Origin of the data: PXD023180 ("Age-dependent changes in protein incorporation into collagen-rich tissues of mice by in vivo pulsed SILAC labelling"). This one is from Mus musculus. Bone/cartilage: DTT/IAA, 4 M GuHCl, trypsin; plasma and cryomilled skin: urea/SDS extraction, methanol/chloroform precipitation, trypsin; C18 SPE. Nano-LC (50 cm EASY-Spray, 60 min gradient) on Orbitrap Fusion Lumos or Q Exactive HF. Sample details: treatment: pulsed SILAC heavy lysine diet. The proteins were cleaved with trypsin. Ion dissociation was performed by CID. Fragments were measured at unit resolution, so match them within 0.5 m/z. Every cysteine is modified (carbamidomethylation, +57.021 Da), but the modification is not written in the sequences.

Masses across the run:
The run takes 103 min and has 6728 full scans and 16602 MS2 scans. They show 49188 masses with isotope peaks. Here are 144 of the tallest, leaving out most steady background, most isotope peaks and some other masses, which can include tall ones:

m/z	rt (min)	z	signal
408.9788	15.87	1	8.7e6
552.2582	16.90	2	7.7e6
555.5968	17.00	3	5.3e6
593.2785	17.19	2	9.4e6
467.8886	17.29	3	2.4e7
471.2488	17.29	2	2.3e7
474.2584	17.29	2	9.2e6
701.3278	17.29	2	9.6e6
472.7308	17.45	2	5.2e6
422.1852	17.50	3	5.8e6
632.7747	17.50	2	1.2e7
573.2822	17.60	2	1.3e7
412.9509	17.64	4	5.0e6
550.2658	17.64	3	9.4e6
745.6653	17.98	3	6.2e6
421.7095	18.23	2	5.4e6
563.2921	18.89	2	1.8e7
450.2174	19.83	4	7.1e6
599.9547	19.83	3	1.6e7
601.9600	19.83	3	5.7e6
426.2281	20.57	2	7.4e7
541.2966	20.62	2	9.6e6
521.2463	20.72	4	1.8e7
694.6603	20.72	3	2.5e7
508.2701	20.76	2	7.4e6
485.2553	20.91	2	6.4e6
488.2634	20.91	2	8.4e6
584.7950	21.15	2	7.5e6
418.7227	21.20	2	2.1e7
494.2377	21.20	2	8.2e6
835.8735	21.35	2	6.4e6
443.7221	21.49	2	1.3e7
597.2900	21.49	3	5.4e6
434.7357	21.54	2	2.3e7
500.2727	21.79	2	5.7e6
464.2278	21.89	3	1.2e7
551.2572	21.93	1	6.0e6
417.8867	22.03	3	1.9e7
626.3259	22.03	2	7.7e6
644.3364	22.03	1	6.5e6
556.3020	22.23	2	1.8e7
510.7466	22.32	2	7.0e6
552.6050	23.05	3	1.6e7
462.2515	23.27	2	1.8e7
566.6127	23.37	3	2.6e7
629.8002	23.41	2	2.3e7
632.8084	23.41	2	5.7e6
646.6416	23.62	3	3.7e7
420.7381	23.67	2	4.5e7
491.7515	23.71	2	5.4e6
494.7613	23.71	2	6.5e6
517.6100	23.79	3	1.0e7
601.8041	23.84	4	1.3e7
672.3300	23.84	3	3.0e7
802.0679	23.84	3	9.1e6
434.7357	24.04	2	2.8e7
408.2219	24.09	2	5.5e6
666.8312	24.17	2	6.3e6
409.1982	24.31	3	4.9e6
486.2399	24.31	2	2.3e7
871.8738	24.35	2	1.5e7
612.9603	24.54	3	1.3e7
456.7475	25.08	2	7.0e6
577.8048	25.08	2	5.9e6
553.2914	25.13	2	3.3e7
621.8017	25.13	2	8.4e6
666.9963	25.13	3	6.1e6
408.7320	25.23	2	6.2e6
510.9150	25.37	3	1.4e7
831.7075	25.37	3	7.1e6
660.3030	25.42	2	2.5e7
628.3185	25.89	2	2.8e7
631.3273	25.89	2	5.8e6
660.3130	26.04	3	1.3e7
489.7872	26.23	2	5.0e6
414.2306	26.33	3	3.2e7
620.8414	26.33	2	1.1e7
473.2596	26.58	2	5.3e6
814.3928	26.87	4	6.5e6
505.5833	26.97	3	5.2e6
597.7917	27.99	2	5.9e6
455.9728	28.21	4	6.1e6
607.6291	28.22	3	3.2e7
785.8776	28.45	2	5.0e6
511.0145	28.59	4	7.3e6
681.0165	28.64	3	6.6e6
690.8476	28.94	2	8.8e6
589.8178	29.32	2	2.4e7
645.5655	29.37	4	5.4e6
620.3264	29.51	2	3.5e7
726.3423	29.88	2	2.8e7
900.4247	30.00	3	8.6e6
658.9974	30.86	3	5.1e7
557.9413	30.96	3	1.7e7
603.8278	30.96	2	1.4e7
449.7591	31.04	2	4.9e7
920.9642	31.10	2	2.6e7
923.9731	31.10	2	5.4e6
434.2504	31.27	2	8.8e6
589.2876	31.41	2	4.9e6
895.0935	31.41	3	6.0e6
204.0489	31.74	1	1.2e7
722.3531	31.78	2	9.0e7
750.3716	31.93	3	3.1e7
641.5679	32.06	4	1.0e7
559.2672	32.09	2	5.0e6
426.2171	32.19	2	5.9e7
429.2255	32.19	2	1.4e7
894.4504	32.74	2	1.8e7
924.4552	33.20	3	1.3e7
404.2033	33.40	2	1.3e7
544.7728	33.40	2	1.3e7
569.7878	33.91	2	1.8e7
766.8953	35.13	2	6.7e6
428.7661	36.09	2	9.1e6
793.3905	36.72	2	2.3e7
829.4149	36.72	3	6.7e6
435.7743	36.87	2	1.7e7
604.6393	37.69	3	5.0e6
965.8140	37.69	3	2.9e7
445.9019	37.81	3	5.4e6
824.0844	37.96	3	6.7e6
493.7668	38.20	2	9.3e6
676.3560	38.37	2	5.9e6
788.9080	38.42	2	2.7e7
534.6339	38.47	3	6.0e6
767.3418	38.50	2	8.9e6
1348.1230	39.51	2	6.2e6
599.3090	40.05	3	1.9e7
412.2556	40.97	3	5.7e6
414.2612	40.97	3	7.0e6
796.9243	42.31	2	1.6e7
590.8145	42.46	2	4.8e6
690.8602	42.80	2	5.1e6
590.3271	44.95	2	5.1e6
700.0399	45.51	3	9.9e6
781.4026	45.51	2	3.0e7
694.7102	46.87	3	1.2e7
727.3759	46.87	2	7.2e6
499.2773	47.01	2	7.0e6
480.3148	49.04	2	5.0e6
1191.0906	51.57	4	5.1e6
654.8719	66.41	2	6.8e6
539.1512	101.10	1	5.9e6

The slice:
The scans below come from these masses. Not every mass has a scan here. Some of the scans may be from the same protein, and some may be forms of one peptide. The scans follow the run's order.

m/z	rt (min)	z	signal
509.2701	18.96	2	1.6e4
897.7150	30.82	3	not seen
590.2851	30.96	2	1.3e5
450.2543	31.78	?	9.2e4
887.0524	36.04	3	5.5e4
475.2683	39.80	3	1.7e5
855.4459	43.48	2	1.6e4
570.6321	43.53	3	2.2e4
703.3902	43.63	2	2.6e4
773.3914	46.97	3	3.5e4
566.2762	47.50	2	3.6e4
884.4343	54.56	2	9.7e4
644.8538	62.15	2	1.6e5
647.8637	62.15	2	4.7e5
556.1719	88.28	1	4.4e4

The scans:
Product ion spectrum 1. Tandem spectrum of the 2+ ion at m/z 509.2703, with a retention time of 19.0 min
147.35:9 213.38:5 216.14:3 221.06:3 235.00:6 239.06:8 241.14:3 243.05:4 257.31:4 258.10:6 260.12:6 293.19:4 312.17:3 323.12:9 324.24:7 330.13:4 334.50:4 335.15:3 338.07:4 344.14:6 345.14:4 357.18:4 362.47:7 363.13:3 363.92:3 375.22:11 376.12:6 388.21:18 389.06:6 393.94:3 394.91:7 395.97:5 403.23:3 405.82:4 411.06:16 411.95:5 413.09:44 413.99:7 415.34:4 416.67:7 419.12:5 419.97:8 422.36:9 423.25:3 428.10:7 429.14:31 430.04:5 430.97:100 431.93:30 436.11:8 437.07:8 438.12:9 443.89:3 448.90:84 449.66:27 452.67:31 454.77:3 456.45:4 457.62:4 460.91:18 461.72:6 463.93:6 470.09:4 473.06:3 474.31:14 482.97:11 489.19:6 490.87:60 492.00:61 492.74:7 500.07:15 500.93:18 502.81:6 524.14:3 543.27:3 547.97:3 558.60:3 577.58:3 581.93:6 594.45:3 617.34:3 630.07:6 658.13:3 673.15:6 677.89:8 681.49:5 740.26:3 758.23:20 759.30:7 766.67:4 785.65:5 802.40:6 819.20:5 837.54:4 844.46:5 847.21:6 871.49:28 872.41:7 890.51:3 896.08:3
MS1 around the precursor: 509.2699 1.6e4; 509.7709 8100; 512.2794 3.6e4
Peptide: SQEREQIK, probability 0.90
From: Keratin, type II cytoskeletal 1 (Krt1, P04104) (or a close relative)
Peak identities:
y2 260.12
y3 388.21
y6 802.40
b2 216.14
b6 758.23
b7 871.49
b6-H2O 740.26
y3 isotope 389.06
b6 isotope 759.30
b7 isotope 872.41

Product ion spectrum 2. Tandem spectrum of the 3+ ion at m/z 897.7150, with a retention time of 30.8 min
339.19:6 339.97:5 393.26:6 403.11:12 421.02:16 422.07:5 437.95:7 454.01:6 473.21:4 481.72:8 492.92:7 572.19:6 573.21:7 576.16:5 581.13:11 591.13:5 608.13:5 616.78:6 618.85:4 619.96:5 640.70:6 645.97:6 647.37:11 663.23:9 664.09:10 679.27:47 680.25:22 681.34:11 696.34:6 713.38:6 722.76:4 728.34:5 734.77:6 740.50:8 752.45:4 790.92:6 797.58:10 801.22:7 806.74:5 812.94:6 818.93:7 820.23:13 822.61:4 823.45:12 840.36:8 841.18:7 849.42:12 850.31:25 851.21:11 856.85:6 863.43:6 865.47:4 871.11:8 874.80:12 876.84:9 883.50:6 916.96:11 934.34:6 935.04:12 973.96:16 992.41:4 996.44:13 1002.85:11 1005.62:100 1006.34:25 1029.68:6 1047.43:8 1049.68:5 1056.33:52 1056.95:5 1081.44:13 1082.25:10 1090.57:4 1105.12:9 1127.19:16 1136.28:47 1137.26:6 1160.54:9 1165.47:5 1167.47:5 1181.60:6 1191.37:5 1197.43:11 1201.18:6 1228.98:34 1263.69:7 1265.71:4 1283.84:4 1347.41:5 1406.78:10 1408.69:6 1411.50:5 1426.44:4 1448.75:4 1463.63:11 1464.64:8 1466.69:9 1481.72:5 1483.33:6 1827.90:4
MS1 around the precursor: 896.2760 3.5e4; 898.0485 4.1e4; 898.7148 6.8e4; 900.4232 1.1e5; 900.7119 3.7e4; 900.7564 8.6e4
Peptide: M[Oxidation]SGECTPNVSVSVSTSHTSM[Oxidation]SGSSSR, probability 0.90
From: Keratin, type II cytoskeletal 1 (Krt1, P04104) (or a close relative)
Peak identities:
y17 2+ 850.31
y20 2+ 1005.62
y22 2+ 1136.28
y24 2+ 1228.98
b4 421.02
b5 581.13
b9 992.41
b12 1265.71
y20-H2O 2+ 996.44
y22-H2O 2+ 1127.19
b4-H2O 403.11
b11-H2O 1160.54
b19-H2O 2+ 973.96
y13 2+ or b6-H2O 664.09
y21 2+ or b20 2+ 1056.33
b4 isotope 422.07

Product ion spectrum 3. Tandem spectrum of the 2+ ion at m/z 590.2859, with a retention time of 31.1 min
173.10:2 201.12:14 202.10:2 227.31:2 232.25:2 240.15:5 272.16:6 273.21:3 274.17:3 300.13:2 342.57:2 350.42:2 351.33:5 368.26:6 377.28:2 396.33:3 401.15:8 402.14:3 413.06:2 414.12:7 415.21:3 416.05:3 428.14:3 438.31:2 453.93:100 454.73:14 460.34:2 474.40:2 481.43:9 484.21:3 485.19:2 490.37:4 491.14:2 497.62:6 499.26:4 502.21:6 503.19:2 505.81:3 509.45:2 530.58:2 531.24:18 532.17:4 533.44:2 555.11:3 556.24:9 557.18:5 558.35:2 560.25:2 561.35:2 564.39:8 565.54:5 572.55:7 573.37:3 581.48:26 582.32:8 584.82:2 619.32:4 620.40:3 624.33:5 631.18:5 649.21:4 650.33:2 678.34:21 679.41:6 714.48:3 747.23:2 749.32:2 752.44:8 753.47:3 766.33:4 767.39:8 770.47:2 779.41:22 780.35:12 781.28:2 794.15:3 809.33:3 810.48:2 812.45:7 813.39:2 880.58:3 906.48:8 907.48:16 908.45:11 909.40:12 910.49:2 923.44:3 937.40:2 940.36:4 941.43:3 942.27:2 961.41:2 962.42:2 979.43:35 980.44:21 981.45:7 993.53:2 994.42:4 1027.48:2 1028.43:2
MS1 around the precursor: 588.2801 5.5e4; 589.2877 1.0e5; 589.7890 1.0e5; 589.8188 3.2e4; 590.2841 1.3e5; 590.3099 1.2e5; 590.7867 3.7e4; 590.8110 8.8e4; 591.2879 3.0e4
Peptide: AEAETFYQSK[Label:13C(6)], probability 0.99
From: Keratin, type II cytoskeletal 1 (Krt1, P04104) (or a close relative)
Peak identities:
y2 240.15
y3 368.26
y4 531.24
y5 678.34
y6 779.41
y7 908.45
y8 979.43
b2 201.12
b3 272.16
b4 401.15
b5 502.21
b6 649.21
b7 812.45
b8 940.36
b9 1027.48
y8-H2O 2+ 481.43
b5-H2O 484.21
b6-H2O 631.18
b8-NH3 923.44
a2 173.10
prec-H2O 2+ 581.48
b5 isotope 503.19
y4 isotope 532.17
y5 isotope 679.41
y6 isotope 780.35
b7 isotope 813.39
y8 isotope 980.44
b9 isotope 1028.43

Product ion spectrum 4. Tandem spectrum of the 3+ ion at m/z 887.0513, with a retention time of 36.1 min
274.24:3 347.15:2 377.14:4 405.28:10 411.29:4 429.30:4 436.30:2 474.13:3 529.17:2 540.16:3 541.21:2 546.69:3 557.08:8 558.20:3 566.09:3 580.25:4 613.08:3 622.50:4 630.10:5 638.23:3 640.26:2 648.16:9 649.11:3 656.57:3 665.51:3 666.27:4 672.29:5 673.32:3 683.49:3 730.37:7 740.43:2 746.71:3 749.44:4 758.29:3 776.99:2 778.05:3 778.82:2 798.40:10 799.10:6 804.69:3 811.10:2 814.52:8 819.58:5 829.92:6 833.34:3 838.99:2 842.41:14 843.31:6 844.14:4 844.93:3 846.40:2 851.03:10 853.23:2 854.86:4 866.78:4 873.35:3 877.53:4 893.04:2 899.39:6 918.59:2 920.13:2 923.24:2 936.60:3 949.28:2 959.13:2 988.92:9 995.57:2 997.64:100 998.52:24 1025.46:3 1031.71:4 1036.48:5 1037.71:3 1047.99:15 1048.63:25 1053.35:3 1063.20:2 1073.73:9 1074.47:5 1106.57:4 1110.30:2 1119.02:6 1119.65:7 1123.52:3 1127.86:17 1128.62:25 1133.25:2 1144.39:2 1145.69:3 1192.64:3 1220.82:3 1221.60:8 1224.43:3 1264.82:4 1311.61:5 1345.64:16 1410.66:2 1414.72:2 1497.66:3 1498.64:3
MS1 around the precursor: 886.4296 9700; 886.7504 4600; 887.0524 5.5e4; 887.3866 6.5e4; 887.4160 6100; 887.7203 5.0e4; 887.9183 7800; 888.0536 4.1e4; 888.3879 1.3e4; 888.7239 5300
Peptide: MSGECTPNVSVSVSTSHTSMSGSSSR, probability 0.99
From: Keratin, type II cytoskeletal 1 (Krt1, P04104) (or a close relative)
Peak identities:
y4 436.30
y6 580.25
y8 798.40
y9 899.39
y10 1036.48
y11 1123.52
y12 1224.43
y13 1311.61
y14 1410.66
y15 1497.66
y15 2+ 749.44
y16 2+ 799.10
y17 2+ 842.41
y20 2+ 997.64
y21 2+ 1047.99
y22 2+ 1127.86
y23 2+ 1192.64
y24 3+ 814.52
b4 405.28
b6 666.27
b6-H2O or y13-NH3 2+ 648.16
y20-H2O 2+ or y20-NH3 2+ 988.92
y15 isotope 1498.64

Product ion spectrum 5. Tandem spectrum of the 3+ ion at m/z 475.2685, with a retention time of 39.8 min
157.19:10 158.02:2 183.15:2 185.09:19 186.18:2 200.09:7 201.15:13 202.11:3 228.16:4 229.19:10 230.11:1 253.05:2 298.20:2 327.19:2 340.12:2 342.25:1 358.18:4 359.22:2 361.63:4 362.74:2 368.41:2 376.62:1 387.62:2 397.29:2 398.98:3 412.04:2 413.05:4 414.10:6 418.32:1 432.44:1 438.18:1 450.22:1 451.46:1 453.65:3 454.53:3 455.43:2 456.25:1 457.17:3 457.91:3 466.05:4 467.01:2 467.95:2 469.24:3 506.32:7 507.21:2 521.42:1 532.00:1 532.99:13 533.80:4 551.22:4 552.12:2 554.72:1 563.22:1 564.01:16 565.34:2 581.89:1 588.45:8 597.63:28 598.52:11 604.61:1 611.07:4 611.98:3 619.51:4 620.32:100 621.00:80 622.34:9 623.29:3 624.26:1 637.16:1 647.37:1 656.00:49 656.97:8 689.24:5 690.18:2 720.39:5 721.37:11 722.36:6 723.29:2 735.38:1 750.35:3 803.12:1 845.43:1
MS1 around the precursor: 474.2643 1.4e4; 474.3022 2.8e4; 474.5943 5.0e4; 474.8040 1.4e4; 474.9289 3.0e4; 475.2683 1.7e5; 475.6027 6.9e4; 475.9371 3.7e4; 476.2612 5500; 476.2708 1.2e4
Peptide: LALDM[Oxidation]EIATYK[Label:13C(6)]K[Label:13C(6)], probability 0.99
From: Keratin, type II cytoskeletal 1 (Krt1, P04104) (or a close relative)
Peak identities:
y4 551.22
y5 622.34
y8 2+ 506.32
y9 2+ 564.01
y10 2+ 620.32
y11 2+ 656.00
b2 185.09
b6 689.24
a2 157.19
y4 isotope 552.12
y5 isotope 623.29
b6 isotope 690.18

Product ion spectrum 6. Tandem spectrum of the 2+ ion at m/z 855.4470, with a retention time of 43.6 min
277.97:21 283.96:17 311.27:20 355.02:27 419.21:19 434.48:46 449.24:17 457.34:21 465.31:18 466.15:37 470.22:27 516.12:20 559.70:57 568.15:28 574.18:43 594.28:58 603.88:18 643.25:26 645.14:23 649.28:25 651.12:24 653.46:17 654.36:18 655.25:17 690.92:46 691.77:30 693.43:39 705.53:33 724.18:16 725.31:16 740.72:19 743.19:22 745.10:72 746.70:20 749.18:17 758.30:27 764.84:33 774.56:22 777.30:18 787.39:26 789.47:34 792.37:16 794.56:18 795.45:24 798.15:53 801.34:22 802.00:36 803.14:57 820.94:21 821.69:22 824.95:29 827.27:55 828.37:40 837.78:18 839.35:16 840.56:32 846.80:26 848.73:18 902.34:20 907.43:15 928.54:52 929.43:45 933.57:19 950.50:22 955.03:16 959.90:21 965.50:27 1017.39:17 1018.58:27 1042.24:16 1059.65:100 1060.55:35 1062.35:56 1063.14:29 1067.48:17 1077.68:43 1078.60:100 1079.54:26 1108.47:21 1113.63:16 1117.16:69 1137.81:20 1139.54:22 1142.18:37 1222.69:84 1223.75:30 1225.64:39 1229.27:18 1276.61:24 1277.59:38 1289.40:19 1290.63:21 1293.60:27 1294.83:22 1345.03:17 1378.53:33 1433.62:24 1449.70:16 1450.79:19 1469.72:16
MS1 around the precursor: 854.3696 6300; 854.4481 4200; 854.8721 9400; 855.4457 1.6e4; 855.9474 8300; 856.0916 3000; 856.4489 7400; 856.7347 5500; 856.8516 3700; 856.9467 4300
Peptide: DVDSAYMTK[Label:13C(6)]VELQAK[Label:13C(6)], probability 0.99
From: Keratin, type II cytoskeletal 1 (Krt1, P04104) (or a close relative)
Peak identities:
y4 465.31
y5 594.28
y6 693.43
y8 928.54
y9 1059.65
y10 1222.69
y11 1293.60
y12 2+ 690.92
y14 2+ 798.15
b6 651.12
b9 1017.39
b5-H2O 470.22
b13-NH3 1469.72
y9 isotope 1060.55
y10 isotope 1223.75

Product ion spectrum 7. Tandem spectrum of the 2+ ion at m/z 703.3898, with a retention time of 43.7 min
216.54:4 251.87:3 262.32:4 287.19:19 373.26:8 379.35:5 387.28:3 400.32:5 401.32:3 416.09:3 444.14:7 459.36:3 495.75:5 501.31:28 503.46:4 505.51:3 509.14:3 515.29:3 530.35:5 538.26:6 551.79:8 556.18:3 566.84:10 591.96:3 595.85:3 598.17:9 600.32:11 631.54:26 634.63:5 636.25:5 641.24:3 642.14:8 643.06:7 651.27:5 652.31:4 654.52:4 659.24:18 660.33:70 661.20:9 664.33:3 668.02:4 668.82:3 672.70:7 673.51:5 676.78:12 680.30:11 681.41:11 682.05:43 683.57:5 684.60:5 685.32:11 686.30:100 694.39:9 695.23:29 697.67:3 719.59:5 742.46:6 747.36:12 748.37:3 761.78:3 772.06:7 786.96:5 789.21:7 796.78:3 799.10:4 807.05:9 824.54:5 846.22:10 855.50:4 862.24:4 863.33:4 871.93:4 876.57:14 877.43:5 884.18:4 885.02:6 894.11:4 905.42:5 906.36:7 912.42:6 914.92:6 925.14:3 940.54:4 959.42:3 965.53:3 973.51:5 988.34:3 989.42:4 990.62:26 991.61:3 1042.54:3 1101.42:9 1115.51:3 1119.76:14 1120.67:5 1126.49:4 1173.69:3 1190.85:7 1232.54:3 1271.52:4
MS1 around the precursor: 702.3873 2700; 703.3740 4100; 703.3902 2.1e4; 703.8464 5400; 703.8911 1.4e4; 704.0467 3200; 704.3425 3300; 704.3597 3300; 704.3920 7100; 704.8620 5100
Peptide: TNAENEFVTIK[Label:13C(6)]K[Label:13C(6)], probability 0.99
From: Keratin, type II cytoskeletal 1 (Krt1, P04104) (or a close relative)
Peak identities:
y3 400.32
y4 501.31
y5 600.32
y6 747.36
y7 876.57
y8 990.62
y9 1119.76
b4 416.09
b5 530.35
b6 659.24
b8 905.42
y10-NH3 1173.69
b6-H2O 641.24
b6-NH3 642.14
b7-NH3 789.21
b9-H2O 988.34
b9-NH3 989.42
b10-H2O 1101.42
y2 or b3 287.19
prec-H2O 2+ 694.39
prec-NH3 2+ 695.23
y6 isotope 748.37
y8 isotope 991.61
y9 isotope 1120.67

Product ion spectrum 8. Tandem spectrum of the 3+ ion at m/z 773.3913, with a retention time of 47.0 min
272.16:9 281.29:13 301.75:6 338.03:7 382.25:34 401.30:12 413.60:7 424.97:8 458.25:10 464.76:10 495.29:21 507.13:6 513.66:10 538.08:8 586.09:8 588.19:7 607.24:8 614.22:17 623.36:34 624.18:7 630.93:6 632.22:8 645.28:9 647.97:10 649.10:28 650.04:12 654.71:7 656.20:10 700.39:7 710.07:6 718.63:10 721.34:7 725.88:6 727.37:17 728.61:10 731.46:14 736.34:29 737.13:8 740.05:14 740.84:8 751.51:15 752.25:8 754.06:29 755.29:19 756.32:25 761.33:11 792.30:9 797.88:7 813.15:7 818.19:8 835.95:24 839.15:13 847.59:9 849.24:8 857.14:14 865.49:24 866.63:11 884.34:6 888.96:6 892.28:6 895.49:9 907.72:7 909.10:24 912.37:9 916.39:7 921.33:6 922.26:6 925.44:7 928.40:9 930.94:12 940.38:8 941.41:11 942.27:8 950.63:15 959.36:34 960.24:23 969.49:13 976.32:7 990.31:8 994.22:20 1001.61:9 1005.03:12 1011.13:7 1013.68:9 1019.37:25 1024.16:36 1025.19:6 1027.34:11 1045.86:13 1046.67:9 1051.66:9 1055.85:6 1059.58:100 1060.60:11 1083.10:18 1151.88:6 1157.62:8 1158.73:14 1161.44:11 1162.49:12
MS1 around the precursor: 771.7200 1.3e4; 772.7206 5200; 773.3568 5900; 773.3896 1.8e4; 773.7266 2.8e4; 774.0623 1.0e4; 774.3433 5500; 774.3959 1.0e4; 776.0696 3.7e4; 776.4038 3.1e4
Relative to scan 3, the neutral mass is about 1138.59 Da heavier. Shared peaks include scan 3's b3, b8 and b9.
Peptide: AEAETFYQSK[Label:13C(6)]YEELQITAGK[Label:13C(6)], probability 0.99
From: Keratin, type II cytoskeletal 1 (Krt1, P04104) (or a close relative)
Peak identities:
y3 281.29
y4 382.25
y5 495.29
y6 623.36
y7 736.34
y8 865.49
y10 1157.62
y13 2+ 754.06
y15 2+ 909.10
y16 2+ 959.36
y17 2+ 1024.16
y18 2+ 1059.58
b3 272.16
b8 940.38
b9 1027.34
b10 1161.44
b12 2+ 727.37
b13 2+ 792.30
b17 2+ 1019.37
b8-H2O 922.26
b15 2+ or a8 912.37
y6 isotope 624.18
y8 isotope 866.63

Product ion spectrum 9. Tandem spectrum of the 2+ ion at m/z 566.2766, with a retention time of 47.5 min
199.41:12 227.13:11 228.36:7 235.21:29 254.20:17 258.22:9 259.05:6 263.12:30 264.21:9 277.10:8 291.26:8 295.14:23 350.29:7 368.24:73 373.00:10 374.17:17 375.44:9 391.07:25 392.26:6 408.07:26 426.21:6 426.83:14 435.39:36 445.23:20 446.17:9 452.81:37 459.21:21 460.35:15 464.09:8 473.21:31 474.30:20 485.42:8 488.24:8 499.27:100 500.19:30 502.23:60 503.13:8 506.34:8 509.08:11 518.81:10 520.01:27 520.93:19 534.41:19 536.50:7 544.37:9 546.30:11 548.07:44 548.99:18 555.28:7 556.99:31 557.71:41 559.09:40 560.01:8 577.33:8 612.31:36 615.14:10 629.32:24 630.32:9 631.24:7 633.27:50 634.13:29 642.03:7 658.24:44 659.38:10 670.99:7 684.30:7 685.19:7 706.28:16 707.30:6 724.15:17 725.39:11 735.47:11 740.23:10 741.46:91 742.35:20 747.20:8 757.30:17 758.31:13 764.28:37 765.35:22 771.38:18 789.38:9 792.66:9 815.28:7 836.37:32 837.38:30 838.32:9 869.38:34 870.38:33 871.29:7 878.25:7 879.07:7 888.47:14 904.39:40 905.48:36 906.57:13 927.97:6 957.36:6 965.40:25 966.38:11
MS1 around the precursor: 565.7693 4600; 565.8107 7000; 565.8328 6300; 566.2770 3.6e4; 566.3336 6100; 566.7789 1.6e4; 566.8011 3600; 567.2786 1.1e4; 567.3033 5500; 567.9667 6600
Peptide: DFQELMNTK[Label:13C(6)], probability 0.99
From: Keratin, type II cytoskeletal 1 (Krt1, P04104) (or a close relative)
Peak identities:
y2 254.20
y3 368.24
y4 499.27
y5 612.31
y6 741.46
y7 869.38
y7 2+ 435.39
b2 263.12
b3 391.07
b5 633.27
b6 764.28
b7 878.25
y3-H2O 350.29
b3-NH3 374.17
b4-H2O 502.23
prec-H2O 2+ 556.99
b3 isotope 392.26
y4 isotope 500.19
y6 isotope 742.35
b6 isotope 765.35

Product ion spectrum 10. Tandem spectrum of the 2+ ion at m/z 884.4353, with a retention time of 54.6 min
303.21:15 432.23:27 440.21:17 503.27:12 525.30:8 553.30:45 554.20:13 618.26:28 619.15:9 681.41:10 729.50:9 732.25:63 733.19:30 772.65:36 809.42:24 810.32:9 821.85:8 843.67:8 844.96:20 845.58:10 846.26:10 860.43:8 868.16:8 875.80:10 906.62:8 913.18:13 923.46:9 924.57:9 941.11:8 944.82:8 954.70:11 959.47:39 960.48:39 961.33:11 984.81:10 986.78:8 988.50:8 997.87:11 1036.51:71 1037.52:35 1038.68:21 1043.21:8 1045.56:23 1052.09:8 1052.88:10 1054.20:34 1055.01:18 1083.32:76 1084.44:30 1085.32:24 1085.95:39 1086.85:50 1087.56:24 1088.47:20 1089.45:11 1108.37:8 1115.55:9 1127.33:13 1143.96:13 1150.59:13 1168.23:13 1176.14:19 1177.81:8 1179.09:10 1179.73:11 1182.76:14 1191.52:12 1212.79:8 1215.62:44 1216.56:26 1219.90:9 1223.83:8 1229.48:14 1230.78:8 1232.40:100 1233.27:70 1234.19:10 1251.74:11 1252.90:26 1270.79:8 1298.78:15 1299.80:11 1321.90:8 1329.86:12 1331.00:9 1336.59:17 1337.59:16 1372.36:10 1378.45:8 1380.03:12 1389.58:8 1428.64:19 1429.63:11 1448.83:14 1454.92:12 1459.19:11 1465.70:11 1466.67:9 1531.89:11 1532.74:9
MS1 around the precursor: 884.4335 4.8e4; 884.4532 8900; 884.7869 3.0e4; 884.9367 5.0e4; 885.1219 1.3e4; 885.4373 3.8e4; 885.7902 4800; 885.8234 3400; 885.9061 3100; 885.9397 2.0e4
Peptide: [Gln->pyro-Glu]-QISQIQQNINDAEQR, probability 0.99
From: Keratin, type II cytoskeletal 1 (Krt1, P04104) (or a close relative)
Peak identities:
y2 303.21
y3 432.23
y4 503.27
y5 618.26
y6 732.25
y8 959.47
y9 1087.56
y10 1215.62
y13 2+ 772.65
b4 440.21
b5 553.30
b6 681.41
b7 809.42
b8 923.46
b9 1036.51
b10 1150.59
b12 1336.59
b13 1465.70
a5 525.30
b5 isotope 554.20
y5 isotope 619.15
y6 isotope 733.19
b7 isotope 810.32
b9 isotope 1037.52
y9 isotope 1088.47
y10 isotope 1216.56
b12 isotope 1337.59
b13 isotope 1466.67

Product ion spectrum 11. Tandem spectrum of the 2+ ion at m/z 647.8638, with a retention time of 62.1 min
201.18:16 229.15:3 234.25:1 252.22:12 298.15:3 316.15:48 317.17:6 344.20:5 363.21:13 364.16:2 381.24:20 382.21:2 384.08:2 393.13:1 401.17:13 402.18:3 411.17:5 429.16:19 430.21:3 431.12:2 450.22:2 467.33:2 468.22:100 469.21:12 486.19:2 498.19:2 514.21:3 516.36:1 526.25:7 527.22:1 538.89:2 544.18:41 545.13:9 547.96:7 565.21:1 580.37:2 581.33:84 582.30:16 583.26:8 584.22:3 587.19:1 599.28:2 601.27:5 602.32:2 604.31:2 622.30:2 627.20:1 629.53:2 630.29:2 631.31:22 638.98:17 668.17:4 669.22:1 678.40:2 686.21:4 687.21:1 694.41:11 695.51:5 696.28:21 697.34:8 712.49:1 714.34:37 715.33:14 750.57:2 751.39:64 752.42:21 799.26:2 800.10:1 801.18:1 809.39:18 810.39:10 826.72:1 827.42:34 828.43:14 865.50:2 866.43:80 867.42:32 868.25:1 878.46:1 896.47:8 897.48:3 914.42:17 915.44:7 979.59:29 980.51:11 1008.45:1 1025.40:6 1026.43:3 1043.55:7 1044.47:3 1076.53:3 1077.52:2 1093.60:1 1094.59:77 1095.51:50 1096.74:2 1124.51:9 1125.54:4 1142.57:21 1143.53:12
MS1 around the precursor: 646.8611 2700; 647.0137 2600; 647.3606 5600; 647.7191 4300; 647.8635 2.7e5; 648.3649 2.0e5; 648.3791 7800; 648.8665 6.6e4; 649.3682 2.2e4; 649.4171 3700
Peptide: SLDLDGIISEVK[Label:13C(6)], probability 0.99
From: Keratin, type II cytoskeletal 1 (Krt1, P04104) (or a close relative)
Peak identities:
y2 252.22
y3 381.24
y4 468.22
y5 581.33
y6 694.41
y7 751.39
y8 866.43
y9 979.59
y10 1094.59
y10 2+ 547.96
b2 201.18
b3 316.15
b4 429.16
b5 544.18
b6 601.27
b7 714.34
b8 827.42
b9 914.42
b10 1043.55
b11 1142.57
y3-H2O 363.21
y10-H2O 1076.53
b3-H2O 298.15
b4-H2O 411.17
b5-H2O 526.25
b7-H2O 696.28
b8-H2O 809.39
b9-H2O 896.47
b10-H2O 1025.40
b11-H2O 1124.51
a4 401.17
prec-H2O 2+ 638.98
y3 isotope 382.21
b4 isotope 430.21
y4 isotope 469.21
b5-H2O isotope 527.22
b5 isotope 545.13
y5 isotope 582.30
b6 isotope 602.32
y6 isotope 695.51
b7-H2O isotope 697.34
b7 isotope 715.33
y7 isotope 752.42
b8-H2O isotope 810.39
b8 isotope 828.43
y8 isotope 867.42
b9-H2O isotope 897.48
b9 isotope 915.44
y9 isotope 980.51
b10-H2O isotope 1026.43
b10 isotope 1044.47
y10 isotope 1095.51
b11 isotope 1143.53

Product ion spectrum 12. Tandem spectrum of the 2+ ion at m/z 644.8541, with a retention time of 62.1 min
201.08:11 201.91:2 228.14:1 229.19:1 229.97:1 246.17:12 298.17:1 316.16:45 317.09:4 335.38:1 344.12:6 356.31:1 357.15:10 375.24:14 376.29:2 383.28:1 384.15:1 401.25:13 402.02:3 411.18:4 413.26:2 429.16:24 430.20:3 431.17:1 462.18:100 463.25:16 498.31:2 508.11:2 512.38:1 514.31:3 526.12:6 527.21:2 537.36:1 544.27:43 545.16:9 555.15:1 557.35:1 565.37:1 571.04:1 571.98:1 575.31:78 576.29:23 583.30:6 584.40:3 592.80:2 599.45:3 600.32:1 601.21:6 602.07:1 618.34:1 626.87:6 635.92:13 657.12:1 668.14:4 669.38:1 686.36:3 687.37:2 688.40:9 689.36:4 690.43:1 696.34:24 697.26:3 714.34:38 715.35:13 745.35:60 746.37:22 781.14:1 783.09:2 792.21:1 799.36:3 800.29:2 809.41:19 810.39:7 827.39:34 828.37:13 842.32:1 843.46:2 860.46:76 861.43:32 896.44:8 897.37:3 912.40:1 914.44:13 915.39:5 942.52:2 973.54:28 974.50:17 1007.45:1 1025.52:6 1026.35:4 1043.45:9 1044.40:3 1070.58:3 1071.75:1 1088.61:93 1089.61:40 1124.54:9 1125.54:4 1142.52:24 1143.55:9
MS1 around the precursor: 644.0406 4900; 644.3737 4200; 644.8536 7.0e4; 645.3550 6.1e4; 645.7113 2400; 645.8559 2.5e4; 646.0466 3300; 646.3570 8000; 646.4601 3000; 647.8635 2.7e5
Compared with scan 11, this peptide measures about 6.02 Da lighter. Shared peaks include that scan's b4, b5, b6, b7, b8, b9, b10 and b11. Moved by the same mass: scan 11's y2 to 246.17, y3 to 375.24, y4 to 462.18, y5 to 575.31, y6 to 688.40.
Peptide: SLDLDGIISEVK, probability 0.99
From: Keratin, type II cytoskeletal 1 (Krt1, P04104) (or a close relative)
Peak identities:
y2 246.17
y3 375.24
y4 462.18
y5 575.31
y6 688.40
y7 745.35
y8 860.46
y9 973.54
y10 1088.61
b2 201.08
b3 316.16
b4 429.16
b5 544.27
b6 601.21
b7 714.34
b8 827.39
b9 914.44
b10 1043.45
b11 1142.52
y3-H2O 357.15
y8-NH3 843.46
y10-H2O 1070.58
b4-H2O 411.18
b5-H2O 526.12
b6-H2O 583.30
b7-H2O 696.34
b8-H2O 809.41
b9-H2O 896.44
b10-H2O 1025.52
b11-H2O 1124.54
a4 401.25
a7 686.36
prec-H2O 2+ 635.92
y3 isotope 376.29
b4 isotope 430.20
y4 isotope 463.25
b5-H2O isotope 527.21
b5 isotope 545.16
y5 isotope 576.29
b6-H2O isotope 584.40
b6 isotope 602.07
y6 isotope 689.36
b7-H2O isotope 697.26
b7 isotope 715.35
y7 isotope 746.37
b8-H2O isotope 810.39
b8 isotope 828.37
y8 isotope 861.43
b9-H2O isotope 897.37
b9 isotope 915.39
y9 isotope 974.50
b10-H2O isotope 1026.35
b10 isotope 1044.40
y10-H2O isotope 1071.75
y10 isotope 1089.61
b11-H2O isotope 1125.54
b11 isotope 1143.55

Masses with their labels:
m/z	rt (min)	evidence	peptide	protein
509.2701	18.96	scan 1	SQEREQIK	Krt1 (or a close relative)
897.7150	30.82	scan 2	M[Oxidation]SGECTPNVSVSVSTSHTSM[Oxidation]SGSSSR	Krt1 (or a close relative)
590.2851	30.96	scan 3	AEAETFYQSK[Label:13C(6)]	Krt1 (or a close relative)
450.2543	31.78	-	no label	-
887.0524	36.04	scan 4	MSGECTPNVSVSVSTSHTSMSGSSSR	Krt1 (or a close relative)
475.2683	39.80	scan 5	LALDM[Oxidation]EIATYK[Label:13C(6)]K[Label:13C(6)]	Krt1 (or a close relative)
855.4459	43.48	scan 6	DVDSAYMTK[Label:13C(6)]VELQAK[Label:13C(6)]	Krt1 (or a close relative)
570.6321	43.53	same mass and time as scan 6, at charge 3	DVDSAYMTK[Label:13C(6)]VELQAK[Label:13C(6)]	Krt1 (or a close relative)
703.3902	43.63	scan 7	TNAENEFVTIK[Label:13C(6)]K[Label:13C(6)]	Krt1 (or a close relative)
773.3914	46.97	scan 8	AEAETFYQSK[Label:13C(6)]YEELQITAGK[Label:13C(6)]	Krt1 (or a close relative)
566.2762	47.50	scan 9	DFQELMNTK[Label:13C(6)]	Krt1 (or a close relative)
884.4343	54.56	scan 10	[Gln->pyro-Glu]-QISQIQQNINDAEQR	Krt1 (or a close relative)
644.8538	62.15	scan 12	SLDLDGIISEVK	Krt1 (or a close relative)
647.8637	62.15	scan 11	SLDLDGIISEVK[Label:13C(6)]	Krt1 (or a close relative)
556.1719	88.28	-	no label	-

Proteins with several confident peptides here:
- Scans 1, 2, 3, 4, 5, 6, 7, 8, 9, 10, 11 and 12: 10 peptides of Keratin, type II cytoskeletal 1 (Krt1, P04104). These scans cover residues 186-193, 286-312, 352-363, 375-394, 426-440, 472-492 and 501-526 of its 637 residues. 1 of the peptides could also come from a close relative.